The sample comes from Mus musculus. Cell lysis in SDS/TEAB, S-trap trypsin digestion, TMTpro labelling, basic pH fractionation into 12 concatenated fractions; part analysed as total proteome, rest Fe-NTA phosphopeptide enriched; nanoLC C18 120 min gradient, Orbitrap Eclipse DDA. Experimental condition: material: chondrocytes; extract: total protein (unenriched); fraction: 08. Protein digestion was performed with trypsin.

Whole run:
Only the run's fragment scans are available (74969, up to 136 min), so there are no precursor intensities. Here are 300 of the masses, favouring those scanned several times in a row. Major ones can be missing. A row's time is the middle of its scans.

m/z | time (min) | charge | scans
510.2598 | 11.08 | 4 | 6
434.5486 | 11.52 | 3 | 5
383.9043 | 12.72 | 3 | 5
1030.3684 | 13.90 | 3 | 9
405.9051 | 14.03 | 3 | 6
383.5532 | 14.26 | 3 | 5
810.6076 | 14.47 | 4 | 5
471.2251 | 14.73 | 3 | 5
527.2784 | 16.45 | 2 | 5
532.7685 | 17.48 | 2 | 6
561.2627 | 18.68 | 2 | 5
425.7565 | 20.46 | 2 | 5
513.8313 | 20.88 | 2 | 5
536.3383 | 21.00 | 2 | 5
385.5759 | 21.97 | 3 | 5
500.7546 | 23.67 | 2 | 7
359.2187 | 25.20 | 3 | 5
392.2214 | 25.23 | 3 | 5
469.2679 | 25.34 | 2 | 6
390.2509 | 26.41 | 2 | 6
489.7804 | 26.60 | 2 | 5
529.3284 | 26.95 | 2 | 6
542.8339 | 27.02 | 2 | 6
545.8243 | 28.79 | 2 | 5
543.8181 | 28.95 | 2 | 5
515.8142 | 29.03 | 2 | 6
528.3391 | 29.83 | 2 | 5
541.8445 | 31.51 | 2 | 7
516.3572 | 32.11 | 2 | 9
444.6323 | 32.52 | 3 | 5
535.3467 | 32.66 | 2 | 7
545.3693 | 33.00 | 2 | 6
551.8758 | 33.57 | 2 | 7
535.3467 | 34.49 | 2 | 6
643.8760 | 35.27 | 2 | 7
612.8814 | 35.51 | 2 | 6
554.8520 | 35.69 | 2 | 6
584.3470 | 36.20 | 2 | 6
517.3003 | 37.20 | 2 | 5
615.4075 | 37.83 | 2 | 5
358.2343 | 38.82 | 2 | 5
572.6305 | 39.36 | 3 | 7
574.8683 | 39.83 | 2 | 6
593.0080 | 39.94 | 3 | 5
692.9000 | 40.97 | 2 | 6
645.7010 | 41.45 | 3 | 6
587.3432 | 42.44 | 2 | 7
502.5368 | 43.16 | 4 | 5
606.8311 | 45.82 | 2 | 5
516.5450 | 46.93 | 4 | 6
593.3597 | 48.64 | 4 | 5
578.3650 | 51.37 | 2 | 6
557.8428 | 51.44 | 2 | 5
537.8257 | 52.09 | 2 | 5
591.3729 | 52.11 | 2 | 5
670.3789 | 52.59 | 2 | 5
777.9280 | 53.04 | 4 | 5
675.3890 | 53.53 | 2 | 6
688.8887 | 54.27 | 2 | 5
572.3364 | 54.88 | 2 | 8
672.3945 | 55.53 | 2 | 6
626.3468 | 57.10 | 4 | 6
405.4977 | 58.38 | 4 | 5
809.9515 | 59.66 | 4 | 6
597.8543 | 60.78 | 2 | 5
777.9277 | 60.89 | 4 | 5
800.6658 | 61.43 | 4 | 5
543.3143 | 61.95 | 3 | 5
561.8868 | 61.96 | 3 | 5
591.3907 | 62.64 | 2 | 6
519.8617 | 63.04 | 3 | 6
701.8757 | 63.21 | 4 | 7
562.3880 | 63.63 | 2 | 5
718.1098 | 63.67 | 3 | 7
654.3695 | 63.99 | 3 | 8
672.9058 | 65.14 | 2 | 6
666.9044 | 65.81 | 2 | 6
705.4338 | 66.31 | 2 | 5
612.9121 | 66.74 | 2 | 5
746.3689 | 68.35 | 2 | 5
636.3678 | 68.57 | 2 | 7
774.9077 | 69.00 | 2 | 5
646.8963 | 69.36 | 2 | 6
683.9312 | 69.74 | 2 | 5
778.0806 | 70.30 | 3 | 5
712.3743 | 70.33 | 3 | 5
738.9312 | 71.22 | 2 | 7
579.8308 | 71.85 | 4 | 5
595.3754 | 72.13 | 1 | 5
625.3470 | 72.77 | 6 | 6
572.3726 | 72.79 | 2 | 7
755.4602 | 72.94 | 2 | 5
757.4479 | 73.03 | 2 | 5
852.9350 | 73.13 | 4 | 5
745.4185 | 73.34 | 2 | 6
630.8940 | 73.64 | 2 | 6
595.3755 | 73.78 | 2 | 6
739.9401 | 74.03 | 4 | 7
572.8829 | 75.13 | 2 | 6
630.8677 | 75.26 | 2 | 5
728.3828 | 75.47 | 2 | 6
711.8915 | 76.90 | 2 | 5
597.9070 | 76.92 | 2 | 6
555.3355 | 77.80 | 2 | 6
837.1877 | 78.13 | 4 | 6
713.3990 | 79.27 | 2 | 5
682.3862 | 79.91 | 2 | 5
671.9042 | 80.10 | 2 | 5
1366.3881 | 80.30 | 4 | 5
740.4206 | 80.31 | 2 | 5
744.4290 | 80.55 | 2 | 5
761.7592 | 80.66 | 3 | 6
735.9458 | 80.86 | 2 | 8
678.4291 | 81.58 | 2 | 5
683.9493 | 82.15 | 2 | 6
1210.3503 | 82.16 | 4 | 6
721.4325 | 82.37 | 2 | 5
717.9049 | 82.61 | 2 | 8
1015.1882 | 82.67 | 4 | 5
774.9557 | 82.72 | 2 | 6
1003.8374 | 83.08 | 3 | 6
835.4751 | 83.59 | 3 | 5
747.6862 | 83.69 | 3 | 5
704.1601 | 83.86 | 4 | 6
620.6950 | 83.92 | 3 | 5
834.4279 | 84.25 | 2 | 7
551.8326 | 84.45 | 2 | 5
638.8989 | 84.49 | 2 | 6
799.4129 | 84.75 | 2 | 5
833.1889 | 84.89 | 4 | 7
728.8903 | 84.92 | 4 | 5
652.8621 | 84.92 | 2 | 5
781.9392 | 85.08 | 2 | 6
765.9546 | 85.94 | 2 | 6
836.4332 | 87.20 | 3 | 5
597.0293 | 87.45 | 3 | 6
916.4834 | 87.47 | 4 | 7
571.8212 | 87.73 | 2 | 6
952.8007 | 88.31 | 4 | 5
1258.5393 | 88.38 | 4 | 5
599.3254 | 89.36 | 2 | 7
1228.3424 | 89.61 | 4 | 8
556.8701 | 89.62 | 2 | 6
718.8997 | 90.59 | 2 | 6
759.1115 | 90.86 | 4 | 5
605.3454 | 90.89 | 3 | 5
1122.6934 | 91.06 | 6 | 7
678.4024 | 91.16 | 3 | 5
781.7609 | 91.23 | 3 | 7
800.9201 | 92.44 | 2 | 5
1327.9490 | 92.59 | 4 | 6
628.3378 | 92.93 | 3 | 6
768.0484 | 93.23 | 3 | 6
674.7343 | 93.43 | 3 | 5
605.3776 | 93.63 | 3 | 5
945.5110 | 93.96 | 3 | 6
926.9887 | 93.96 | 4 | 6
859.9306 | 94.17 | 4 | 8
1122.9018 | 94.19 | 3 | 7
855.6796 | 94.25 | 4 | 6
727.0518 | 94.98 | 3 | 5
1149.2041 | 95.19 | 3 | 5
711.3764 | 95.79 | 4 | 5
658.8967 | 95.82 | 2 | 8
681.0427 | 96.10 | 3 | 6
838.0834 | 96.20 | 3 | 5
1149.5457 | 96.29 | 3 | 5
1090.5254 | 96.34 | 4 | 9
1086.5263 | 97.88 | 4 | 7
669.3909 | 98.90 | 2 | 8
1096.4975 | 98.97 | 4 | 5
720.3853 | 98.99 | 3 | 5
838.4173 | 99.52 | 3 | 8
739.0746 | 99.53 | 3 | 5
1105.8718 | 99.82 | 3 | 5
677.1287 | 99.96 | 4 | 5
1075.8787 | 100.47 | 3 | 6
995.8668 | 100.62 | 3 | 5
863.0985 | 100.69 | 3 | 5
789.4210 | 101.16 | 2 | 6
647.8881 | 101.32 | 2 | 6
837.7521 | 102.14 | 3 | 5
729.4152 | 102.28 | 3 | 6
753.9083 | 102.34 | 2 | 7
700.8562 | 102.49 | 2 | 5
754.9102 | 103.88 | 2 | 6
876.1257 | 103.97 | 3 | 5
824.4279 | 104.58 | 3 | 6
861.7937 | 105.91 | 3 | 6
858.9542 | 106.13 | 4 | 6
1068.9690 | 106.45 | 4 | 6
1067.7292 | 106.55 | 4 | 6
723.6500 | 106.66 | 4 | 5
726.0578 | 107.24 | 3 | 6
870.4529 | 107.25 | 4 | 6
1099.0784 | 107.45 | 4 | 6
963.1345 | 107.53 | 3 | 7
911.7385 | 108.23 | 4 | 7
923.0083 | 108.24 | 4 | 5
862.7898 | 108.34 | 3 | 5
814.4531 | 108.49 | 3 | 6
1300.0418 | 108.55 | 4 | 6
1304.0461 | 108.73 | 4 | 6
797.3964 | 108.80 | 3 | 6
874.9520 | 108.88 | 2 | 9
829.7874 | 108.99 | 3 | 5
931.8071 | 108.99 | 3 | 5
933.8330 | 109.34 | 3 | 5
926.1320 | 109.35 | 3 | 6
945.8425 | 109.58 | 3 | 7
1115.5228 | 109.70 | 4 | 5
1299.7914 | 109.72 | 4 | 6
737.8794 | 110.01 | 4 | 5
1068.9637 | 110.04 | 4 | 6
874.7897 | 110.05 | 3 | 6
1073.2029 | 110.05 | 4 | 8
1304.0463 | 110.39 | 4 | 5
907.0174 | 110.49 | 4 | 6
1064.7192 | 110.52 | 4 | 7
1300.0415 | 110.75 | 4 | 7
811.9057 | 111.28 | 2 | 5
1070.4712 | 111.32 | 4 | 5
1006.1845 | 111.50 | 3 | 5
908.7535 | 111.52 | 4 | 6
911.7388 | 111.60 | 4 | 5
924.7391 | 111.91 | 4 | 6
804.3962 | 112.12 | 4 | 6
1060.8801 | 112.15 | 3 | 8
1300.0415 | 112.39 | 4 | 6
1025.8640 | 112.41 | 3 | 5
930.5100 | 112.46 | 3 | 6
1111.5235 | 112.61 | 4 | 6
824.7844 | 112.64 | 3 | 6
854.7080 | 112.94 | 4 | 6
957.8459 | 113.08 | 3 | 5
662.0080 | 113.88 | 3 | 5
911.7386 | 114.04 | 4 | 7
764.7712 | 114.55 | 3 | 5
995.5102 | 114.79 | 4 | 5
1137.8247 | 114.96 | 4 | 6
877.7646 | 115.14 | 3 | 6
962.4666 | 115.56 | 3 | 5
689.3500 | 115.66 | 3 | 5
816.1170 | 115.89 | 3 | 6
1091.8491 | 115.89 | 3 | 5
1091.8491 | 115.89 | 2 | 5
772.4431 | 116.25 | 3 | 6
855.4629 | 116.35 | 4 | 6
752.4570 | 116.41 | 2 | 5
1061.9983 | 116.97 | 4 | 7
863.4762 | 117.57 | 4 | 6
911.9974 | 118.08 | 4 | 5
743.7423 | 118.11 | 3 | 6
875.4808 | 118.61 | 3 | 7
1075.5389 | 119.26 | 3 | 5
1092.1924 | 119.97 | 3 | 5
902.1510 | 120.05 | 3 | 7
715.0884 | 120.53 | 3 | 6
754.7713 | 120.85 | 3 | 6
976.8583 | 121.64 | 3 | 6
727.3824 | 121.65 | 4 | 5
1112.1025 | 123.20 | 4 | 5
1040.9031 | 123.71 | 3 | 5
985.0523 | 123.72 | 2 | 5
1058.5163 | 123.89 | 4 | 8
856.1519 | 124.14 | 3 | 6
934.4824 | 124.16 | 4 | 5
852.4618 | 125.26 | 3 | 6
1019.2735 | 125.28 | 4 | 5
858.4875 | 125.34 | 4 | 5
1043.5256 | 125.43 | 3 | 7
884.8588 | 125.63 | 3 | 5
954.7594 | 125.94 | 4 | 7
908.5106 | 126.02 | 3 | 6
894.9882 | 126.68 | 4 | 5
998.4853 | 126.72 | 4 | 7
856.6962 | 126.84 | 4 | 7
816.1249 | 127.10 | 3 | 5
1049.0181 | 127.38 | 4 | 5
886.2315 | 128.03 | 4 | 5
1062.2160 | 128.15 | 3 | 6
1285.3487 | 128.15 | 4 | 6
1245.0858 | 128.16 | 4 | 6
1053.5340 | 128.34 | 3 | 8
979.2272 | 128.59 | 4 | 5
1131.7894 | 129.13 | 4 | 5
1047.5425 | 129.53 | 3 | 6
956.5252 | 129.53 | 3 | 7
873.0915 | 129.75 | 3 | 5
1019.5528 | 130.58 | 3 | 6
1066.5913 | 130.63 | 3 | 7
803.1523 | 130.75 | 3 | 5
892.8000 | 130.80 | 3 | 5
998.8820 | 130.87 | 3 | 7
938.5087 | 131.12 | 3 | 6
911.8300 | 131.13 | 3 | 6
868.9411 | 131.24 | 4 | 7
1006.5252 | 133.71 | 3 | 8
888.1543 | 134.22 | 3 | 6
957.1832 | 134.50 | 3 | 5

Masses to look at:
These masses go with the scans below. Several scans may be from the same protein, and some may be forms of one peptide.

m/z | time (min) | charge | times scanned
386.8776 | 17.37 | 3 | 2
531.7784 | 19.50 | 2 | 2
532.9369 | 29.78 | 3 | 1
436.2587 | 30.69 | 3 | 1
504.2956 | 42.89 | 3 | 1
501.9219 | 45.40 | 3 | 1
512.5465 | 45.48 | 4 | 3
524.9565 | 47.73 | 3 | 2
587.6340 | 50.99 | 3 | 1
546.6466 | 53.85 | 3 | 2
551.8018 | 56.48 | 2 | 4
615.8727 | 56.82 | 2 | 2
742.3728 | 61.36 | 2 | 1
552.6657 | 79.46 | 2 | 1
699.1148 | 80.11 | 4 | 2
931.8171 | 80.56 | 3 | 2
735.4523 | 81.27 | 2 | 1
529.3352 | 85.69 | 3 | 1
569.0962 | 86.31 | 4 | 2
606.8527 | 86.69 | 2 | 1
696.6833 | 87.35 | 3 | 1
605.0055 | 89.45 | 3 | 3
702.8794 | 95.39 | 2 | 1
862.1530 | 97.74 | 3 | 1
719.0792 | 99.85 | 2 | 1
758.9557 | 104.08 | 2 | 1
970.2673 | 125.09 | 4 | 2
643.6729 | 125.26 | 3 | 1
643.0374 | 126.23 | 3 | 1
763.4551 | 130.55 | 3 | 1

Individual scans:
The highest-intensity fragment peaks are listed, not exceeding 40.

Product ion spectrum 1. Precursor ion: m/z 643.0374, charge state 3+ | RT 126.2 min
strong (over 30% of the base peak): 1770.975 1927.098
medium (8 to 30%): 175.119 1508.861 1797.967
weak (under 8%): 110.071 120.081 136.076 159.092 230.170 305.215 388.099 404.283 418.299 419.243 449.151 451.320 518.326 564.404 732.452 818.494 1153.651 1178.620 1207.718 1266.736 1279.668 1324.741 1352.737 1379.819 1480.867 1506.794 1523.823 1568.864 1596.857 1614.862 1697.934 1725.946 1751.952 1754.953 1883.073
Labelled peaks: no ion series assigned
Matches: unidentified

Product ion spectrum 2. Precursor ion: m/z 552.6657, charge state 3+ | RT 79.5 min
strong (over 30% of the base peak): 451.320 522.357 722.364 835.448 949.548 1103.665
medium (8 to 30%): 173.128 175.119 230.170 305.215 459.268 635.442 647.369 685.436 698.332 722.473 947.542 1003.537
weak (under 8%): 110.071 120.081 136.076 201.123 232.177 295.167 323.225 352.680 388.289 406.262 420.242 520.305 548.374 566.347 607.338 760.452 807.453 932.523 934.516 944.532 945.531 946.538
Labelled peaks:
y1 +K[+304.2071]	451.320
y2 +A	522.357
y3 +L	635.442
y4 +S	722.473
b1 +[+304.2071]-T	406.262
b2 +N	520.305
b3 +S	607.338
b4 +D	722.364
b5 +L	835.448
b6 +V	934.516
b7-18	1003.537
a5	807.453
int(SL-28)	173.128
int(SL)	201.123
whole tag	305.215
Matches: {"[+304.2071]-TNSDLVSLAK[+304.2071]": "near certain, 99%"}
Source protein: Carbonyl reductase [NADPH] 2 (Cbr2, P08074)

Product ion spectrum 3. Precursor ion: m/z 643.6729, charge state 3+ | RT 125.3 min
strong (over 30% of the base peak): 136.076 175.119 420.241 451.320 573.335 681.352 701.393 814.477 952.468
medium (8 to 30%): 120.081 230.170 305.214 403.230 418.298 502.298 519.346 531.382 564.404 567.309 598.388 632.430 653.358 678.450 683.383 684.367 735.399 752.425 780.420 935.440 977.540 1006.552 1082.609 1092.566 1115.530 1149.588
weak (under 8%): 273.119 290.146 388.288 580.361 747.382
Labelled peaks:
y1 +R	175.119
y2 +D	290.146
y3 +L	403.230
y4 +V	502.298
y5 +A	573.335
y6 +Q	701.393
y7 +I	814.477
y8 +Y	977.540
y9 +D	1092.566
y10 +G	1149.588
b1 +[+304.2071]-D	420.241
b2 +F	567.309
b3 +N	681.352
b4 +V	780.420
b6 +GD	952.468
b7 +Y	1115.530
y2-17	273.119
y6-18	683.383
y6-17	684.367
b6-17	935.440
a3	653.358
a4	752.425
imm. F	120.081
imm. Y	136.076
whole tag	305.214
Matches: {"[+304.2071]-DFNVGDYIQAVLDR": "near certain, 99%"}
Source protein: Glycogen phosphorylase, liver form (Pygl, Q9ET01)

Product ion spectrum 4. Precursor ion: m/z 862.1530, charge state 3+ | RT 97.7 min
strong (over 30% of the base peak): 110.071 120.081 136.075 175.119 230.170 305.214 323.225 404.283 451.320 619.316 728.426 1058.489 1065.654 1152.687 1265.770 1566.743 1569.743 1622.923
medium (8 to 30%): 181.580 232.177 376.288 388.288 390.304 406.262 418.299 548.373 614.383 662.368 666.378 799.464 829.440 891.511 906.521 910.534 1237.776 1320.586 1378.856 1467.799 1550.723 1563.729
Labelled peaks:
y1 +K[+304.2071]	451.320
y2 +Y	614.383
y3 +N	728.426
y4 +A	799.464
b4	1065.654
b5 +S	1152.687
b6 +I	1265.770
b7 +L	1378.856
b9 +ED	1622.923
a6	1237.776
imm. Y	136.075
whole tag	305.214
Matches: {"[+304.2071]-K[+304.2071]NVDSILEDYANYK[+304.2071]": "near certain, 99%"}
Source protein: Mortality factor 4-like protein 1 (Morf4l1, P60762)

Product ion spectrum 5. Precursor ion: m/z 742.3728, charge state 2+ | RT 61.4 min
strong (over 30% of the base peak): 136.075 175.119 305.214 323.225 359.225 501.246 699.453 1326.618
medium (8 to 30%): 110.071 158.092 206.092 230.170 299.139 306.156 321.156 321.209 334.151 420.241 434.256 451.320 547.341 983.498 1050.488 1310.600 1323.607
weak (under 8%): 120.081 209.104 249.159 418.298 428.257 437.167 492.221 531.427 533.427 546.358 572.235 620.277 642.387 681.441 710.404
Labelled peaks:
y1 +R	175.119
y3 +YY	501.246
y8	1050.488
b1 +[+304.2071]-E	434.256
b2 +I	547.341
b3 +Y	710.404
b6 +SAD	983.498
y1-17	158.092
y2-17	321.156
int(YSAD)	437.167
imm. Y	136.075
whole tag	305.214
Matches: {"[+304.2071]-EIYSADYYR": "near certain, 99%"}
Source protein: Inactive tyrosine-protein kinase transmembrane receptor ROR1 (Ror1, Q9Z139)

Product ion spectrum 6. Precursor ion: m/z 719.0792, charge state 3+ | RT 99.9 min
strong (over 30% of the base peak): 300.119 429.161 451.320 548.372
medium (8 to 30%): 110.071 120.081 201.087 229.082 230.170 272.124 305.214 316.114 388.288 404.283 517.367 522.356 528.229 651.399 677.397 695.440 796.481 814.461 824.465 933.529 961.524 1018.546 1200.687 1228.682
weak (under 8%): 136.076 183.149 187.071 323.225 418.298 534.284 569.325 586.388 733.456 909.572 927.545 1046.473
Labelled peaks:
y1 +K[+304.2071]	451.320
y2 +A	522.356
y3 +E	651.399
y4 +Y	814.461
y5 +L	927.545
b1 +[+304.2071]-V	404.283
b2 +L	517.367
b3 +C[+57.0215]	677.397
b4 +F	824.465
b5 +H	961.524
b6 +G	1018.546
b8 +PL	1228.682
a5	933.529
a8	1200.687
imm. H	110.071
imm. F	120.081
imm. Y	136.076
whole tag	305.214
Matches: {"[+304.2071]-VLC[+57.0215]FHGPLLYEAK[+304.2071]": "near certain, 99%"}
Source protein: Mortality factor 4-like protein 1 (Morf4l1, P60762)

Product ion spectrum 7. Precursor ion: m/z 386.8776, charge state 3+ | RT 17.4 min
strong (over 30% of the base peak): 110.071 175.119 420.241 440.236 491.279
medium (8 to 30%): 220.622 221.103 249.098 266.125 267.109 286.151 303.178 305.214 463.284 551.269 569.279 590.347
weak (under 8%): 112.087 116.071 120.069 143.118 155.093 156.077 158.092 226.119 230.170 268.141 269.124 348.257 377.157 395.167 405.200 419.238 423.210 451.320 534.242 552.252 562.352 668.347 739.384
Labelled peaks:
y1 +R	175.119
y2 +Q	303.178
y3 +H	440.236
y3^2	220.622
y4 +E	569.279
y5 +V	668.347
y6 +A	739.384
b1 +[+304.2071]-N[+0.9840]	420.241
b2 +A	491.279
b3 +V	590.347
y1-17	158.092
y2-17	286.151
y3-17	423.210
y4-18	551.269
y4-17	552.252
a2	463.284
a3	562.352
int(EH-18)	249.098
int(HQ)	266.125
int(EH)	267.109
int(EHQ-18)	377.157
int(EHQ)	395.167
imm. H	110.071
imm. R-17	112.087
whole tag	305.214
Matches: {"[+304.2071]-N[+0.9840]AVEHQR": "near certain, 99%"}
Source protein: Kinectin (Ktn1, Q61595)

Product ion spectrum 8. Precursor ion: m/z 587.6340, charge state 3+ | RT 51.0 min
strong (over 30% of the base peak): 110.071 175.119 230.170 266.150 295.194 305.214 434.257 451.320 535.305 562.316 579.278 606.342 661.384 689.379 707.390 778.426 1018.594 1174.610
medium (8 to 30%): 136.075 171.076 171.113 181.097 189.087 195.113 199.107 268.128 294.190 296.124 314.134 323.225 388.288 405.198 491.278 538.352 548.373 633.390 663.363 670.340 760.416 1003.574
Labelled peaks:
y4	405.198
y7 +PPA	670.340
b1 +[+304.2071]-E	434.257
b2 +T	535.305
b3 +A	606.342
b4 +T	707.390
b5 +A	778.426
y2-18	189.087
b4-18	689.379
b5-18	760.416
int(PPA)	266.150
int(PTD-18)	296.124
int(PTD)	314.134
int(PTDPPA)	579.278
whole tag	305.214
Matches: {"[+304.2071]-ETATAPTDPPAPTST": "near certain, 99%"}
Source protein: ATP-dependent Clp protease proteolytic subunit, mitochondrial (Clpp, O88696)

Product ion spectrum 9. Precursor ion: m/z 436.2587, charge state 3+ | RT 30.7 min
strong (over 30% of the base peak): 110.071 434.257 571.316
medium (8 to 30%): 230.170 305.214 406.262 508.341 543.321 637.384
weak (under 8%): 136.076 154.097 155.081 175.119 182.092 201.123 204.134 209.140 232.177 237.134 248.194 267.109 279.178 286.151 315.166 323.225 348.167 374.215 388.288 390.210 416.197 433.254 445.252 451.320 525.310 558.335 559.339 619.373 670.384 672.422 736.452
Labelled peaks:
y1 +K[+304.2071]	451.320
y2 +G	508.341
b1 +[+304.2071]-E	434.257
a1	406.262
whole tag	305.214
Matches: {"[+304.2071]-EPGNPGK[+304.2071]": "long shot, 30%"}
Source protein: Forkhead box protein D2 (Foxd2, O35392) (or a close relative), if the peptide is right

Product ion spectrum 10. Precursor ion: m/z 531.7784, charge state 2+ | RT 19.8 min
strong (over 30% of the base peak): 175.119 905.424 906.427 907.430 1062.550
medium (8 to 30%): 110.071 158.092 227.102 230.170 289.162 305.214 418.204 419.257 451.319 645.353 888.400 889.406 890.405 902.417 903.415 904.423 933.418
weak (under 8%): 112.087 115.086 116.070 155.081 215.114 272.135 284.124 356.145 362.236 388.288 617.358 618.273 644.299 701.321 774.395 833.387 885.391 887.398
Labelled peaks:
y1 +R	175.119
y3 +GG	289.162
y4 +E	418.204
y6 +PE	644.299
y7 +G	701.321
b1 +[+304.2071]-G	362.236
b2 +G	419.257
b4 +PE	645.353
b5 +E	774.395
y1-17	158.092
y2-17	215.114
y3-17	272.135
a4	617.358
precursor	1062.550
int(GPE)	284.124
int(PEE)	356.145
imm. R-17	112.087
whole tag	305.214
Matches: {"[+304.2071]-GGPEEGGR": "near certain, 98%"}
Source protein: Nuclear receptor coactivator 5 (Ncoa5, Q91W39)

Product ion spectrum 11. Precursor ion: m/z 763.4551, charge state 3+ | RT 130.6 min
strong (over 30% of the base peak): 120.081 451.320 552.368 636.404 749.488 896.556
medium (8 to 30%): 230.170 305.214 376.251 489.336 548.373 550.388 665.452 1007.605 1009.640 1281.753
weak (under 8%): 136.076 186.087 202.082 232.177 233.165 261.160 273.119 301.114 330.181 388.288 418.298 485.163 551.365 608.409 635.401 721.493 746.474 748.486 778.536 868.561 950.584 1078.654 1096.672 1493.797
Labelled peaks:
y1 +K[+304.2071]	451.320
y2 +T	552.368
y3 +I	665.452
y4 +L	778.536
y6 +GD	950.584
y7 +G	1007.605
b1 +[+304.2071]-A	376.251
b2 +I	489.336
b3 +F	636.404
b4 +I	749.488
b5 +F	896.556
b6 +L	1009.640
b7 +S	1096.672
b9 +NA	1281.753
b12-17	1493.797
a3	608.409
a4	721.493
a5	868.561
int(NA)	186.087
int(SN)	202.082
int(IF-28)	233.165
int(IF)	261.160
int(SNA)	273.119
int(AGGD)	301.114
imm. F	120.081
whole tag	305.214
Matches: {"[+304.2071]-AIFIFLSNAGGDLITK[+304.2071]": "near certain, 99%"}
Source protein: Torsin-1B (Tor1b, Q9ER41)

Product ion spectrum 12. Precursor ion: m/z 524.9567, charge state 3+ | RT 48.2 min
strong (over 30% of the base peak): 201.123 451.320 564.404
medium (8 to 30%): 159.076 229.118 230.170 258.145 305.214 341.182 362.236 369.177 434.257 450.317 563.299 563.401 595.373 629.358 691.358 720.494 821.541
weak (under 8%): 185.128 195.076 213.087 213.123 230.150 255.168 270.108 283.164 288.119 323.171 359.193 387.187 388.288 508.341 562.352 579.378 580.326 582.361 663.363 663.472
Labelled peaks:
y1 +K[+304.2071]	451.320
y2 +M	582.361
b1 +[+304.2071]-E	434.257
b2 +E	563.299
b3 +Q	691.358
a3	663.363
whole tag	305.214
Matches: {"[+304.2071]-EEQVNSMK[+304.2071]": "near certain, 99%"}
Source protein: Kinectin (Ktn1, Q61595)

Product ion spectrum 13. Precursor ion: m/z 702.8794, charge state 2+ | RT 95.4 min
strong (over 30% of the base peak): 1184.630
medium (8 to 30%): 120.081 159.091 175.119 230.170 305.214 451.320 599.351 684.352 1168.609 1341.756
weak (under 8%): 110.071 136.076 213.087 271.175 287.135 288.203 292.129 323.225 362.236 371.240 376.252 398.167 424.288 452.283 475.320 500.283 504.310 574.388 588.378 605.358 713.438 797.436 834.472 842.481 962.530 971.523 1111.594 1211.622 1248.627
Labelled peaks:
y1 +R	175.119
y2 +I	288.203
b1 +[+304.2071]-F	452.283
b2 +F	599.351
y2-17	271.175
y3-64	371.240
y4-64	500.283
a1	424.288
imm. F	120.081
whole tag	305.214
Matches: {"[+304.2071]-FFIEEM[+15.9949]IR": "very likely, 90%"}
Source protein: UDP-glucose 4-epimerase (Gale, Q8R059)

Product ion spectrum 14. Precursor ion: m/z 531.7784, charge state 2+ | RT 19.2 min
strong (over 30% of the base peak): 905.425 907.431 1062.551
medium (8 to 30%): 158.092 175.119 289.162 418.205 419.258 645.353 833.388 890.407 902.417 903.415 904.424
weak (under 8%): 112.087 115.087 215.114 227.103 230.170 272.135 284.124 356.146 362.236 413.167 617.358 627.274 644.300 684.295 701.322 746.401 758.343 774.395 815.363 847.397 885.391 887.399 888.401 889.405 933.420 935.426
Same precursor as scan 10. Recurring here: scan 10's b2, b4, b5, y1, y3, y4, y6 and y7.
Labelled peaks:
y1 +R	175.119
y3 +GG	289.162
y4 +E	418.205
y6 +PE	644.300
y7 +G	701.322
b1 +[+304.2071]-G	362.236
b2 +G	419.258
b4 +PE	645.353
b5 +E	774.395
y1-17	158.092
y2-17	215.114
y3-17	272.135
y6-17	627.274
y7-17	684.295
a4	617.358
a5	746.401
precursor	1062.551
int(GPE)	284.124
int(PEE)	356.146
int(GPEE)	413.167
imm. R-17	112.087
Matches: {"[+304.2071]-GGPEEGGR": "near certain, 99%"}
Source protein: Nuclear receptor coactivator 5 (Ncoa5, Q91W39)

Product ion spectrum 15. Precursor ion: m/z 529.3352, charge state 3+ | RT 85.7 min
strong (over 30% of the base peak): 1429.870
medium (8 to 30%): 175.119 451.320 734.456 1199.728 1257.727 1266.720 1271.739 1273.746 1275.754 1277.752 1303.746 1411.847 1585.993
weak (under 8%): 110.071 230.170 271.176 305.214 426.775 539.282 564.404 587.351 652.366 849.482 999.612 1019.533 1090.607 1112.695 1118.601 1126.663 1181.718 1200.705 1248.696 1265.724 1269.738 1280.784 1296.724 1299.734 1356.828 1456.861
Labelled peaks:
y1 +R	175.119
y6	734.456
y7 +D	849.482
b2^2 +[+304.2071]-K[+304.2071]D	426.775
b3 +F	999.612
b4 +I	1112.695
b5 +S	1199.728
y2-17	271.176
b5-18	1181.718
b6-18	1280.784
precursor	1585.993
whole tag	305.214
Matches: {"[+304.2071]-K[+304.2071]DFISVLR": "near certain, 99%"}
Source protein: RRP15-like protein (Rrp15, Q9CYX7)

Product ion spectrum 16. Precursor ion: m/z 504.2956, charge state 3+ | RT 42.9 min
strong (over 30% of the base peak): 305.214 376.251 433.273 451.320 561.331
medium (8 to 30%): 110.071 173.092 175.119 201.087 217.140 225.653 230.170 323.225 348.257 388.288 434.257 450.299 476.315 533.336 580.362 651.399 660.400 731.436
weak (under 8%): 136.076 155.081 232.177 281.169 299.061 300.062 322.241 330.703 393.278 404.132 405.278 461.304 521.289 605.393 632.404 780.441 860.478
Labelled peaks:
y1 +K[+304.2071]	451.320
y2 +E	580.362
y3 +A	651.399
y4 +E	780.441
b1 +[+304.2071]-Q	433.273
b2 +Q	561.331
b3 +V	660.400
b4 +A	731.436
b5 +E	860.478
a1	405.278
a2	533.336
a3	632.404
int(AE-28)	173.092
int(AE)	201.087
whole tag	305.214
Matches: {"[+304.2071]-QQVAEAEK[+304.2071]": "near certain, 99%"}
Source protein: Surfeit locus protein 6 (Surf6, P70279)

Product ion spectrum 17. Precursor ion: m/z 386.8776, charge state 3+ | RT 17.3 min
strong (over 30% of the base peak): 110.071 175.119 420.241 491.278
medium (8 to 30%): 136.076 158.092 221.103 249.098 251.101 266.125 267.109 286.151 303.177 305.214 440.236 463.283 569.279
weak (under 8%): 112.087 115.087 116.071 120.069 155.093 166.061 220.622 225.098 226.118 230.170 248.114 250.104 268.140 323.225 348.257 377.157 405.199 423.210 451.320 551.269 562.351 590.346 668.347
Same precursor as scan 7 and at about the same time. Shared peaks include scan 7's b2, b3, y1, y2, y3, y3^2, y4 and y5.
Labelled peaks:
y1 +R	175.119
y2 +Q	303.177
y3 +H	440.236
y3^2	220.622
y4 +E	569.279
y5 +V	668.347
b1 +[+304.2071]-N[+0.9840]	420.241
b2 +A	491.278
b3 +V	590.346
y1-17	158.092
y2-17	286.151
y3-17	423.210
y4-18	551.269
a2	463.283
a3	562.351
int(EH-18)	249.098
int(HQ)	266.125
int(EH)	267.109
imm. H	110.071
imm. R-17	112.087
whole tag	305.214
Matches: {"[+304.2071]-N[+0.9840]AVEHQR": "near certain, 99%"}
Source protein: Kinectin (Ktn1, Q61595)

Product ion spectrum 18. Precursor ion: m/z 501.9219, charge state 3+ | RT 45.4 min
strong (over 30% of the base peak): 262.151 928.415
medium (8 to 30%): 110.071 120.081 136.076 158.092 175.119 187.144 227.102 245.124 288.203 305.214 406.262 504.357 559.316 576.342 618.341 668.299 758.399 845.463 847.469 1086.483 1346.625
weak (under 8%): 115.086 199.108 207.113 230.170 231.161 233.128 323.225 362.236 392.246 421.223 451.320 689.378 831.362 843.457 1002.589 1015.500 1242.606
Labelled peaks:
y1 +R	175.119
y2 +S	262.151
y6	668.299
y7 +Y	831.362
y8 +P	928.415
b1^2 +[+304.2071]-R	231.161
b2 +D	576.342
b8	1242.606
y1-17	158.092
y2-17	245.124
b2-17	559.316
imm. F	120.081
imm. Y	136.076
whole tag	305.214
Matches: {"[+304.2071]-RDPYSFGDSR": "near certain, 99%"}
Source protein: Nuclear receptor coactivator 5 (Ncoa5, Q91W39)

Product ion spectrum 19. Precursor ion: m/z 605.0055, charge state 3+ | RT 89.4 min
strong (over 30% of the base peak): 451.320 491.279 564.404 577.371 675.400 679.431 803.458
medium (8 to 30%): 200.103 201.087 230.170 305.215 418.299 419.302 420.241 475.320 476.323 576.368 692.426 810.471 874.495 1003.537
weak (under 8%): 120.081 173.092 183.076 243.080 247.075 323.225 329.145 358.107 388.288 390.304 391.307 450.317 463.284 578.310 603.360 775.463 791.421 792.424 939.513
Labelled peaks:
y1 +K[+304.2071]	451.320
y2 +L	564.404
y3 +D	679.431
y4 +M	810.471
y5 +E	939.513
b1 +[+304.2071]-D	420.241
b2 +A	491.279
b4 +IA	675.400
b5 +Q	803.458
b6 +A	874.495
b7 +E	1003.537
a2	463.284
a3	576.368
a5	775.463
int(AE-28)	173.092
int(AE-18)	183.076
int(AQ)	200.103
int(AE)	201.087
int(MD)	247.075
int(QAE)	329.145
whole tag	305.215
Matches: {"[+304.2071]-DAIAQAEMDLK[+304.2071]": "near certain, 99%"}
Source protein: Calcium uniporter protein, mitochondrial (Mcu, Q3UMR5)

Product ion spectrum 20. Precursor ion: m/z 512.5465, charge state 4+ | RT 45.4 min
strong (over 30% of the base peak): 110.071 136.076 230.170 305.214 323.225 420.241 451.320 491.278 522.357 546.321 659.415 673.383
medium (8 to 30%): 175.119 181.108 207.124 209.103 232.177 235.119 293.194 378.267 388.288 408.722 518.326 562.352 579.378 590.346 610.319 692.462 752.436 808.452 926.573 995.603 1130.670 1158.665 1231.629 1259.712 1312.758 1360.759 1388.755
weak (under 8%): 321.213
Labelled peaks: no ion series assigned
Matches: none found

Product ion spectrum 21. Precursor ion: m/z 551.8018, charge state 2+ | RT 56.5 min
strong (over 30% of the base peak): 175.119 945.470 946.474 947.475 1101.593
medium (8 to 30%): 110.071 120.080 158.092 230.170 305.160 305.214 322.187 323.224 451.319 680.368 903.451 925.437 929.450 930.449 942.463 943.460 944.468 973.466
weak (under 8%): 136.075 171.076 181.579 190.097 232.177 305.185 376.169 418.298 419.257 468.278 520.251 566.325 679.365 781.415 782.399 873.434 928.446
Labelled peaks:
y1 +R	175.119
y2 +F	322.187
b2 +[+304.2071]-GG	419.257
b3 +F	566.325
b4 +N	680.368
b5 +T	781.415
y1-17	158.092
y2-17	305.160
y4-17	520.251
imm. F	120.080
whole tag	305.214
Matches: {"[+304.2071]-GGFNTFR": "near certain, 99%"}
Source protein: Probable ATP-dependent RNA helicase DDX5 (Ddx5, Q61656)

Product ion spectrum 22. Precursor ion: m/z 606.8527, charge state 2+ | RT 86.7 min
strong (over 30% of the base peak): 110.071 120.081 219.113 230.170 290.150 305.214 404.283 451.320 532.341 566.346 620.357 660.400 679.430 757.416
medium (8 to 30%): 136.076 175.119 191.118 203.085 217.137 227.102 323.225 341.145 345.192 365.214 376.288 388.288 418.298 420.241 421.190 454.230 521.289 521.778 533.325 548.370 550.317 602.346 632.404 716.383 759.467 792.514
Labelled peaks:
y1 +K[+304.2071]	451.320
y2 +D	566.346
y3 +I	679.430
y4 +I	792.514
b2 +AF	219.113
b3 +A	290.150
b4 +M	421.190
a2	191.118
imm. F	120.081
whole tag	305.214
Matches: {"AFAMIIDK[+304.2071]": "near certain, 99%"}
Source protein: Poly(rC)-binding protein 1 (Pcbp1, P60335) (or a close relative)

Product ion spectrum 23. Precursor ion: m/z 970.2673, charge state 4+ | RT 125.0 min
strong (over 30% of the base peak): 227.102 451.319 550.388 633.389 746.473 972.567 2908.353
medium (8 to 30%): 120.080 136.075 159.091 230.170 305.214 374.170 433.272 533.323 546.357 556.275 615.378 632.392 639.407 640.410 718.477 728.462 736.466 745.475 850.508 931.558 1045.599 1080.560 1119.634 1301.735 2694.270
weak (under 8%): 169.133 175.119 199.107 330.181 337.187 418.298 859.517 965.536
Labelled peaks:
y1 +K[+304.2071]	451.319
y2 +V	550.388
y3 +W	736.466
y4 +N	850.508
y5 +D	965.536
y6 +D	1080.560
b1 +[+304.2071]-Q	433.272
b2 +L	546.357
b3 +S	633.389
b4 +L	746.473
b6 +PE	972.567
b7 +F	1119.634
b3-18	615.378
b4-18	728.462
b9-18	1301.735
a4	718.477
int(PE-28)	199.107
int(PE)	227.102
int(PEF)	374.170
imm. F	120.080
imm. W	159.091
whole tag	305.214
Matches: {"[+304.2071]-QLSLPEFISLPVGTVENQQGQDIDDNWVK[+304.2071]": "very likely, 90%"}
Source protein: 45 kDa calcium-binding protein (Sdf4, Q61112)

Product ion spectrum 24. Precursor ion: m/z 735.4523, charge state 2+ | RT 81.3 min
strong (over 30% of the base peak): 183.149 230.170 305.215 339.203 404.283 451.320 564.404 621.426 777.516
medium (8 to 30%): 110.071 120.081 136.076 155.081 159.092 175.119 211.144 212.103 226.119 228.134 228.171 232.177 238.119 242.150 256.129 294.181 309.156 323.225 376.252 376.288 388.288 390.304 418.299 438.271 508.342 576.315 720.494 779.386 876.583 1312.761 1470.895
Labelled peaks:
y1 +K[+304.2071]	451.320
y2 +L	564.404
b1 +[+304.2071]-V	404.283
a1	376.288
imm. W	159.092
whole tag	305.215
Matches: {"[+304.2071]-VWTSQLK[+304.2071]": "very likely, 90%"}
Source protein: 6-phosphofructo-2-kinase/fructose-2,6-bisphosphatase 2 (Pfkfb2, P70265)

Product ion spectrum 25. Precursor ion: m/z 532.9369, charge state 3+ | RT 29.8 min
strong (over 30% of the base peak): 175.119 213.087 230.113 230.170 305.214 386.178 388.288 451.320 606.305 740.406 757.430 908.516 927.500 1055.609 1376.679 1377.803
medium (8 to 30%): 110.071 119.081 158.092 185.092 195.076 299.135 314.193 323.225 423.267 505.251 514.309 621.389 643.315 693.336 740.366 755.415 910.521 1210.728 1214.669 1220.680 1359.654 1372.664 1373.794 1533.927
Labelled peaks:
y1 +R	175.119
y6	757.430
b3 +[+304.2071]-GED	606.305
b4 +S	693.336
y1-17	158.092
y2-17	314.193
y4-17	514.309
y6-17	740.406
y8-64	927.500
whole tag	305.214
Matches: {"[+304.2071]-GEDSM[+15.9949]PESLRR": "very likely, 90%"}
Source protein: UDP-glucose 4-epimerase (Gale, Q8R059)

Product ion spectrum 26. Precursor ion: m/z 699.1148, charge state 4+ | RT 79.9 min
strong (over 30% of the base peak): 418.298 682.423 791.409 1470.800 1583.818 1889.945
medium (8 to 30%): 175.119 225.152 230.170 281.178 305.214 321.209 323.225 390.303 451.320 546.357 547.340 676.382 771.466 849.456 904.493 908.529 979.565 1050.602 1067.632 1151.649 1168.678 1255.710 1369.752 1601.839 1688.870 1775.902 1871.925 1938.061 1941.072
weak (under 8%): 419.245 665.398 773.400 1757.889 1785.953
Labelled peaks:
y1 +R	175.119
y6	682.423
y10	1067.632
y11 +T	1168.678
y12 +S	1255.710
y12^3	419.245
y13 +N	1369.752
y14 +T	1470.800
y15 +M	1601.839
y16 +S	1688.870
y17 +S	1775.902
y18 +N	1889.945
b1 +[+304.2071]-L	418.298
b2 +E	547.340
b3 +E	676.382
b4 +D	791.409
b5 +I	904.493
y6-17	665.398
y8-17	908.529
y9-17	979.565
y10-17	1050.602
y11-17	1151.649
y15-18	1583.818
y17-18	1757.889
y18-18	1871.925
b4-18	773.400
a1	390.303
whole tag	305.214
Matches: {"[+304.2071]-LEEDINSSMTNSTAASRPPVTLR": "near certain, 99%"}
Source protein: Poly(rC)-binding protein 1 (Pcbp1, P60335)

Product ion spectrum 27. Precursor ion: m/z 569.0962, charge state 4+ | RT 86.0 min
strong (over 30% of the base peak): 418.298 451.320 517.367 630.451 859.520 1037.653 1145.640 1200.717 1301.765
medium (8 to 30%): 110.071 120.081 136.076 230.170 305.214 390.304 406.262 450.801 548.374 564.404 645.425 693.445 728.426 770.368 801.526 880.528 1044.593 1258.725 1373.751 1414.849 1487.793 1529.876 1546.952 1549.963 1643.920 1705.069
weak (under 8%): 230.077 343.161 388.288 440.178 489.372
Labelled peaks:
y1 +K[+304.2071]	451.320
y2 +P	548.374
y3 +P	645.425
y4 +R	801.526
y5^2 +V	450.801
y6 +H	1037.653
y7 +Y	1200.717
y8 +T	1301.765
y9 +L	1414.849
y10 +D	1529.876
y11 +N	1643.920
b1 +[+304.2071]-L	418.298
b2 +V	517.367
b3 +I	630.451
b5 +ND	859.520
a1	390.304
a2	489.372
int(ND)	230.077
int(IND)	343.161
imm. H	110.071
imm. Y	136.076
whole tag	305.214
Matches: {"[+304.2071]-LVINDLTYHVRPPK[+304.2071]": "near certain, 99%"}
Source protein: Calcium uniporter protein, mitochondrial (Mcu, Q3UMR5)

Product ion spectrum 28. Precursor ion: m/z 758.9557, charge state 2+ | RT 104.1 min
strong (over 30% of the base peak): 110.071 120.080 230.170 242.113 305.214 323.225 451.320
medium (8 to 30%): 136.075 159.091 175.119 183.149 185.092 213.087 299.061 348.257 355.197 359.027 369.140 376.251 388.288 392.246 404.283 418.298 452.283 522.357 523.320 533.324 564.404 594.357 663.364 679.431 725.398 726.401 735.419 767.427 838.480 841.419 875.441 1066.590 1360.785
Compared with scan 22, the neutral mass is about 304.21 Da heavier. The peaks in common include scan 22's y1 and y3. Shifted by that mass: that scan's b2 to 523.320, b3 to 594.357, b4 to 725.398.
Labelled peaks:
y1 +K[+304.2071]	451.320
y3 +ID	679.431
b1 +[+304.2071]-A	376.251
b2 +F	523.320
b3 +A	594.357
b4 +M	725.398
b5 +I	838.480
b7 +ID	1066.590
a1	348.257
imm. F	120.080
whole tag	305.214
Matches: {"[+304.2071]-AFAMIIDK[+304.2071]": "near certain, 98%"}
Source protein: Poly(rC)-binding protein 1 (Pcbp1, P60335) (or a close relative)

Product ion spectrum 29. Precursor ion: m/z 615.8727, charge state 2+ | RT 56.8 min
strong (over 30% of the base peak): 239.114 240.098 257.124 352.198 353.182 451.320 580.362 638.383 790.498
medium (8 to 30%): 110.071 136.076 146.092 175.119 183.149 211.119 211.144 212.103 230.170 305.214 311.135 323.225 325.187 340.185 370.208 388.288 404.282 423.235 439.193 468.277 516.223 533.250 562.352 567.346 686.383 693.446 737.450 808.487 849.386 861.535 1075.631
Labelled peaks:
y1 +K[+304.2071]	451.320
y2 +E	580.362
y3 +L	693.446
y4 +P	790.498
y5 +A	861.535
b2 +QQ	257.124
b3 +L	370.208
y2-18	562.352
b2-18	239.114
b2-17	240.098
b3-18	352.198
b3-17	353.182
b4-18	423.235
int(PL-28)	183.149
int(PL)	211.144
int(PLE)	340.185
whole tag	305.214
Matches: {"QQLAPLEK[+304.2071]": "near certain, 99%"}
Source protein: Calcium uniporter protein, mitochondrial (Mcu, Q3UMR5)

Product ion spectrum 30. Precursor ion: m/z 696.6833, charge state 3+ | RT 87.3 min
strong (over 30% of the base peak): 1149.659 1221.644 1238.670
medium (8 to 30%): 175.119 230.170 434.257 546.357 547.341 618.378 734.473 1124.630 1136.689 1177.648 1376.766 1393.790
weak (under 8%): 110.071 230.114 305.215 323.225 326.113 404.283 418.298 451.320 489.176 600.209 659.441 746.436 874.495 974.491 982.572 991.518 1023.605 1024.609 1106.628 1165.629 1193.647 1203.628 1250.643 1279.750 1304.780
Labelled peaks:
y1 +R	175.119
y2 +C[+47.9847]	326.113
y3 +Y	489.176
b1 +[+304.2071]-E	434.257
b2 +L	547.341
b3 +A	618.378
b4 +Q	746.436
b5 +Q	874.495
y4-18	600.209
whole tag	305.215
Matches: {"[+304.2071]-ELAQQVQQVAAEYC[+47.9847]R": "very likely, 90%"}
Source protein: Probable ATP-dependent RNA helicase DDX5 (Ddx5, Q61656)

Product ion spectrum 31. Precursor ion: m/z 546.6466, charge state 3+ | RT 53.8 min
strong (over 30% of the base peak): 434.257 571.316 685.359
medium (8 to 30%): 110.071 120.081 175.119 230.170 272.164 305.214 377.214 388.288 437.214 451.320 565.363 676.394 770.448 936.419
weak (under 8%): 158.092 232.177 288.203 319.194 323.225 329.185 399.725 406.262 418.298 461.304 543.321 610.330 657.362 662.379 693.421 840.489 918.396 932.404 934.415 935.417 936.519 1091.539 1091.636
Labelled peaks:
y1 +K[+304.2071]	451.320
y2 +N	565.363
y3 +Q	693.421
y4 +F	840.489
b1 +[+304.2071]-E	434.257
b2 +H	571.316
b3 +N	685.359
b4^2 +I	399.725
y3-17	676.394
a1	406.262
a2	543.321
a3	657.362
imm. H	110.071
imm. F	120.081
whole tag	305.214
Matches: {"[+304.2071]-EHNIFQNK[+304.2071]": "near certain, 99%"}
Source protein: Kinectin (Ktn1, Q61595)

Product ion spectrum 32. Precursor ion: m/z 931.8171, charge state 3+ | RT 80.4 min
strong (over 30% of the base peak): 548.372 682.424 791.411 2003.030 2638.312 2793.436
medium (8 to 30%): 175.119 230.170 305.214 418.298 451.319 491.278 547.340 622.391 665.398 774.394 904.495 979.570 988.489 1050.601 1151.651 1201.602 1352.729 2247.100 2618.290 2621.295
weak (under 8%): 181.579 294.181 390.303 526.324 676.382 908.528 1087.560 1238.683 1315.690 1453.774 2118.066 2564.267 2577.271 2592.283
The same neutral mass as scan 26, in a different charge state. Shared peaks include that scan's b1, b2, b3, b4, b5, y1 and y6.
Labelled peaks:
y1 +R	175.119
y6	682.424
y19	2003.030
y20 +D	2118.066
y21 +E	2247.100
b1 +[+304.2071]-L	418.298
b2 +E	547.340
b3 +E	676.382
b4 +D	791.411
b5 +I	904.495
y6-17	665.398
y8-17	908.528
y9-17	979.570
y10-17	1050.601
y11-17	1151.651
y12-17	1238.683
y13-17	1352.729
y14-17	1453.774
b7-18	1087.560
a1	390.303
precursor	2793.436
int(PPV)	294.181
whole tag	305.214
Matches: {"[+304.2071]-LEEDINSSMTNSTAASRPPVTLR": "very likely, 90%"}
Source protein: Poly(rC)-binding protein 1 (Pcbp1, P60335)

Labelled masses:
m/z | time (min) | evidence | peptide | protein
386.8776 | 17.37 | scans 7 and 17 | [+304.2071]-N[+0.9840]AVEHQR | Ktn1
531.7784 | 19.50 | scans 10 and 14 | [+304.2071]-GGPEEGGR | Ncoa5
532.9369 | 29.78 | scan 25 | [+304.2071]-GEDSM[+15.9949]PESLRR | Gale
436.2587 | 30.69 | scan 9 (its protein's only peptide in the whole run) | [+304.2071]-EPGNPGK[+304.2071] (only a guess) | Foxd2 (or a close relative), if the peptide is right (rests on one peptide)
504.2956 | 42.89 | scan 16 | [+304.2071]-QQVAEAEK[+304.2071] | Surf6
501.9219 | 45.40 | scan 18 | [+304.2071]-RDPYSFGDSR | Ncoa5
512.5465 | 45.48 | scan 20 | not assigned | -
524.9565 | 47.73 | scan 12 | [+304.2071]-EEQVNSMK[+304.2071] | Ktn1
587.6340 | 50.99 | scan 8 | [+304.2071]-ETATAPTDPPAPTST | Clpp
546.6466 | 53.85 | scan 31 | [+304.2071]-EHNIFQNK[+304.2071] | Ktn1
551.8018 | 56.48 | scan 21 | [+304.2071]-GGFNTFR | Ddx5
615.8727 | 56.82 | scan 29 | QQLAPLEK[+304.2071] | Mcu
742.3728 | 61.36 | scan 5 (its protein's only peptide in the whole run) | [+304.2071]-EIYSADYYR | Ror1 (rests on one peptide)
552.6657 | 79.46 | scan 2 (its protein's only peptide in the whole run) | [+304.2071]-TNSDLVSLAK[+304.2071] | Cbr2 (rests on one peptide)
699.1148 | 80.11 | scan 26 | [+304.2071]-LEEDINSSMTNSTAASRPPVTLR | Pcbp1
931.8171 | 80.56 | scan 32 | [+304.2071]-LEEDINSSMTNSTAASRPPVTLR | Pcbp1
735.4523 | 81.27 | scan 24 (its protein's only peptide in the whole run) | [+304.2071]-VWTSQLK[+304.2071] | Pfkfb2 (rests on one peptide)
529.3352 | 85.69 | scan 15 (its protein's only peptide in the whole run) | [+304.2071]-K[+304.2071]DFISVLR | Rrp15 (rests on one peptide)
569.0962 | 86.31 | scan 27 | [+304.2071]-LVINDLTYHVRPPK[+304.2071] | Mcu
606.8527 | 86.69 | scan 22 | AFAMIIDK[+304.2071] | Pcbp1 (or a close relative)
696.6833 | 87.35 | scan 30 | [+304.2071]-ELAQQVQQVAAEYC[+47.9847]R | Ddx5
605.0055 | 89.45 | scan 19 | [+304.2071]-DAIAQAEMDLK[+304.2071] | Mcu
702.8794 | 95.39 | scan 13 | [+304.2071]-FFIEEM[+15.9949]IR | Gale
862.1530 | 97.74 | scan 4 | [+304.2071]-K[+304.2071]NVDSILEDYANYK[+304.2071] | Morf4l1
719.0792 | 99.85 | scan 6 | [+304.2071]-VLC[+57.0215]FHGPLLYEAK[+304.2071] | Morf4l1
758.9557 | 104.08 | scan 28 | [+304.2071]-AFAMIIDK[+304.2071] | Pcbp1 (or a close relative)
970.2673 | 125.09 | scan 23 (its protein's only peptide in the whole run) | [+304.2071]-QLSLPEFISLPVGTVENQQGQDIDDNWVK[+304.2071] | Sdf4 (rests on one peptide)
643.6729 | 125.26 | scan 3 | [+304.2071]-DFNVGDYIQAVLDR | Pygl
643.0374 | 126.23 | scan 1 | not assigned | -
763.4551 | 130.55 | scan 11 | [+304.2071]-AIFIFLSNAGGDLITK[+304.2071] | Tor1b

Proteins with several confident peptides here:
- Scans 4 and 6: 2 peptides of Mortality factor 4-like protein 1 (Morf4l1, P60762). These scans cover residues 17-29 and 227-240 of its 362 residues.
- Scans 7, 12, 17 and 31: 3 peptides of Kinectin (Ktn1, Q61595). These scans cover residues 389-396, 876-883 and 996-1002 of its 1327 residues.
- Scans 10, 14 and 18: 2 peptides of Nuclear receptor coactivator 5 (Ncoa5, Q91W39). These scans cover residues 13-22 and 328-335 of its 579 residues.
- Scans 13 and 25: 2 peptides of UDP-glucose 4-epimerase (Gale, Q8R059). These scans cover residues 40-50 and 161-168 of its 347 residues.
- Scans 19, 27 and 29: 3 peptides of Calcium uniporter protein, mitochondrial (Mcu, Q3UMR5). These scans cover residues 150-163, 211-218 and 321-331 of its 350 residues.
- Scans 21 and 30: 2 peptides of Probable ATP-dependent RNA helicase DDX5 (Ddx5, Q61656). These scans cover residues 178-192 and 503-509 of its 614 residues.
- Scans 22, 26, 28 and 32: 2 peptides of Poly(rC)-binding protein 1 (Pcbp1, P60335). These scans cover residues 71-101 of its 356 residues. 1 of the peptides could also come from a close relative.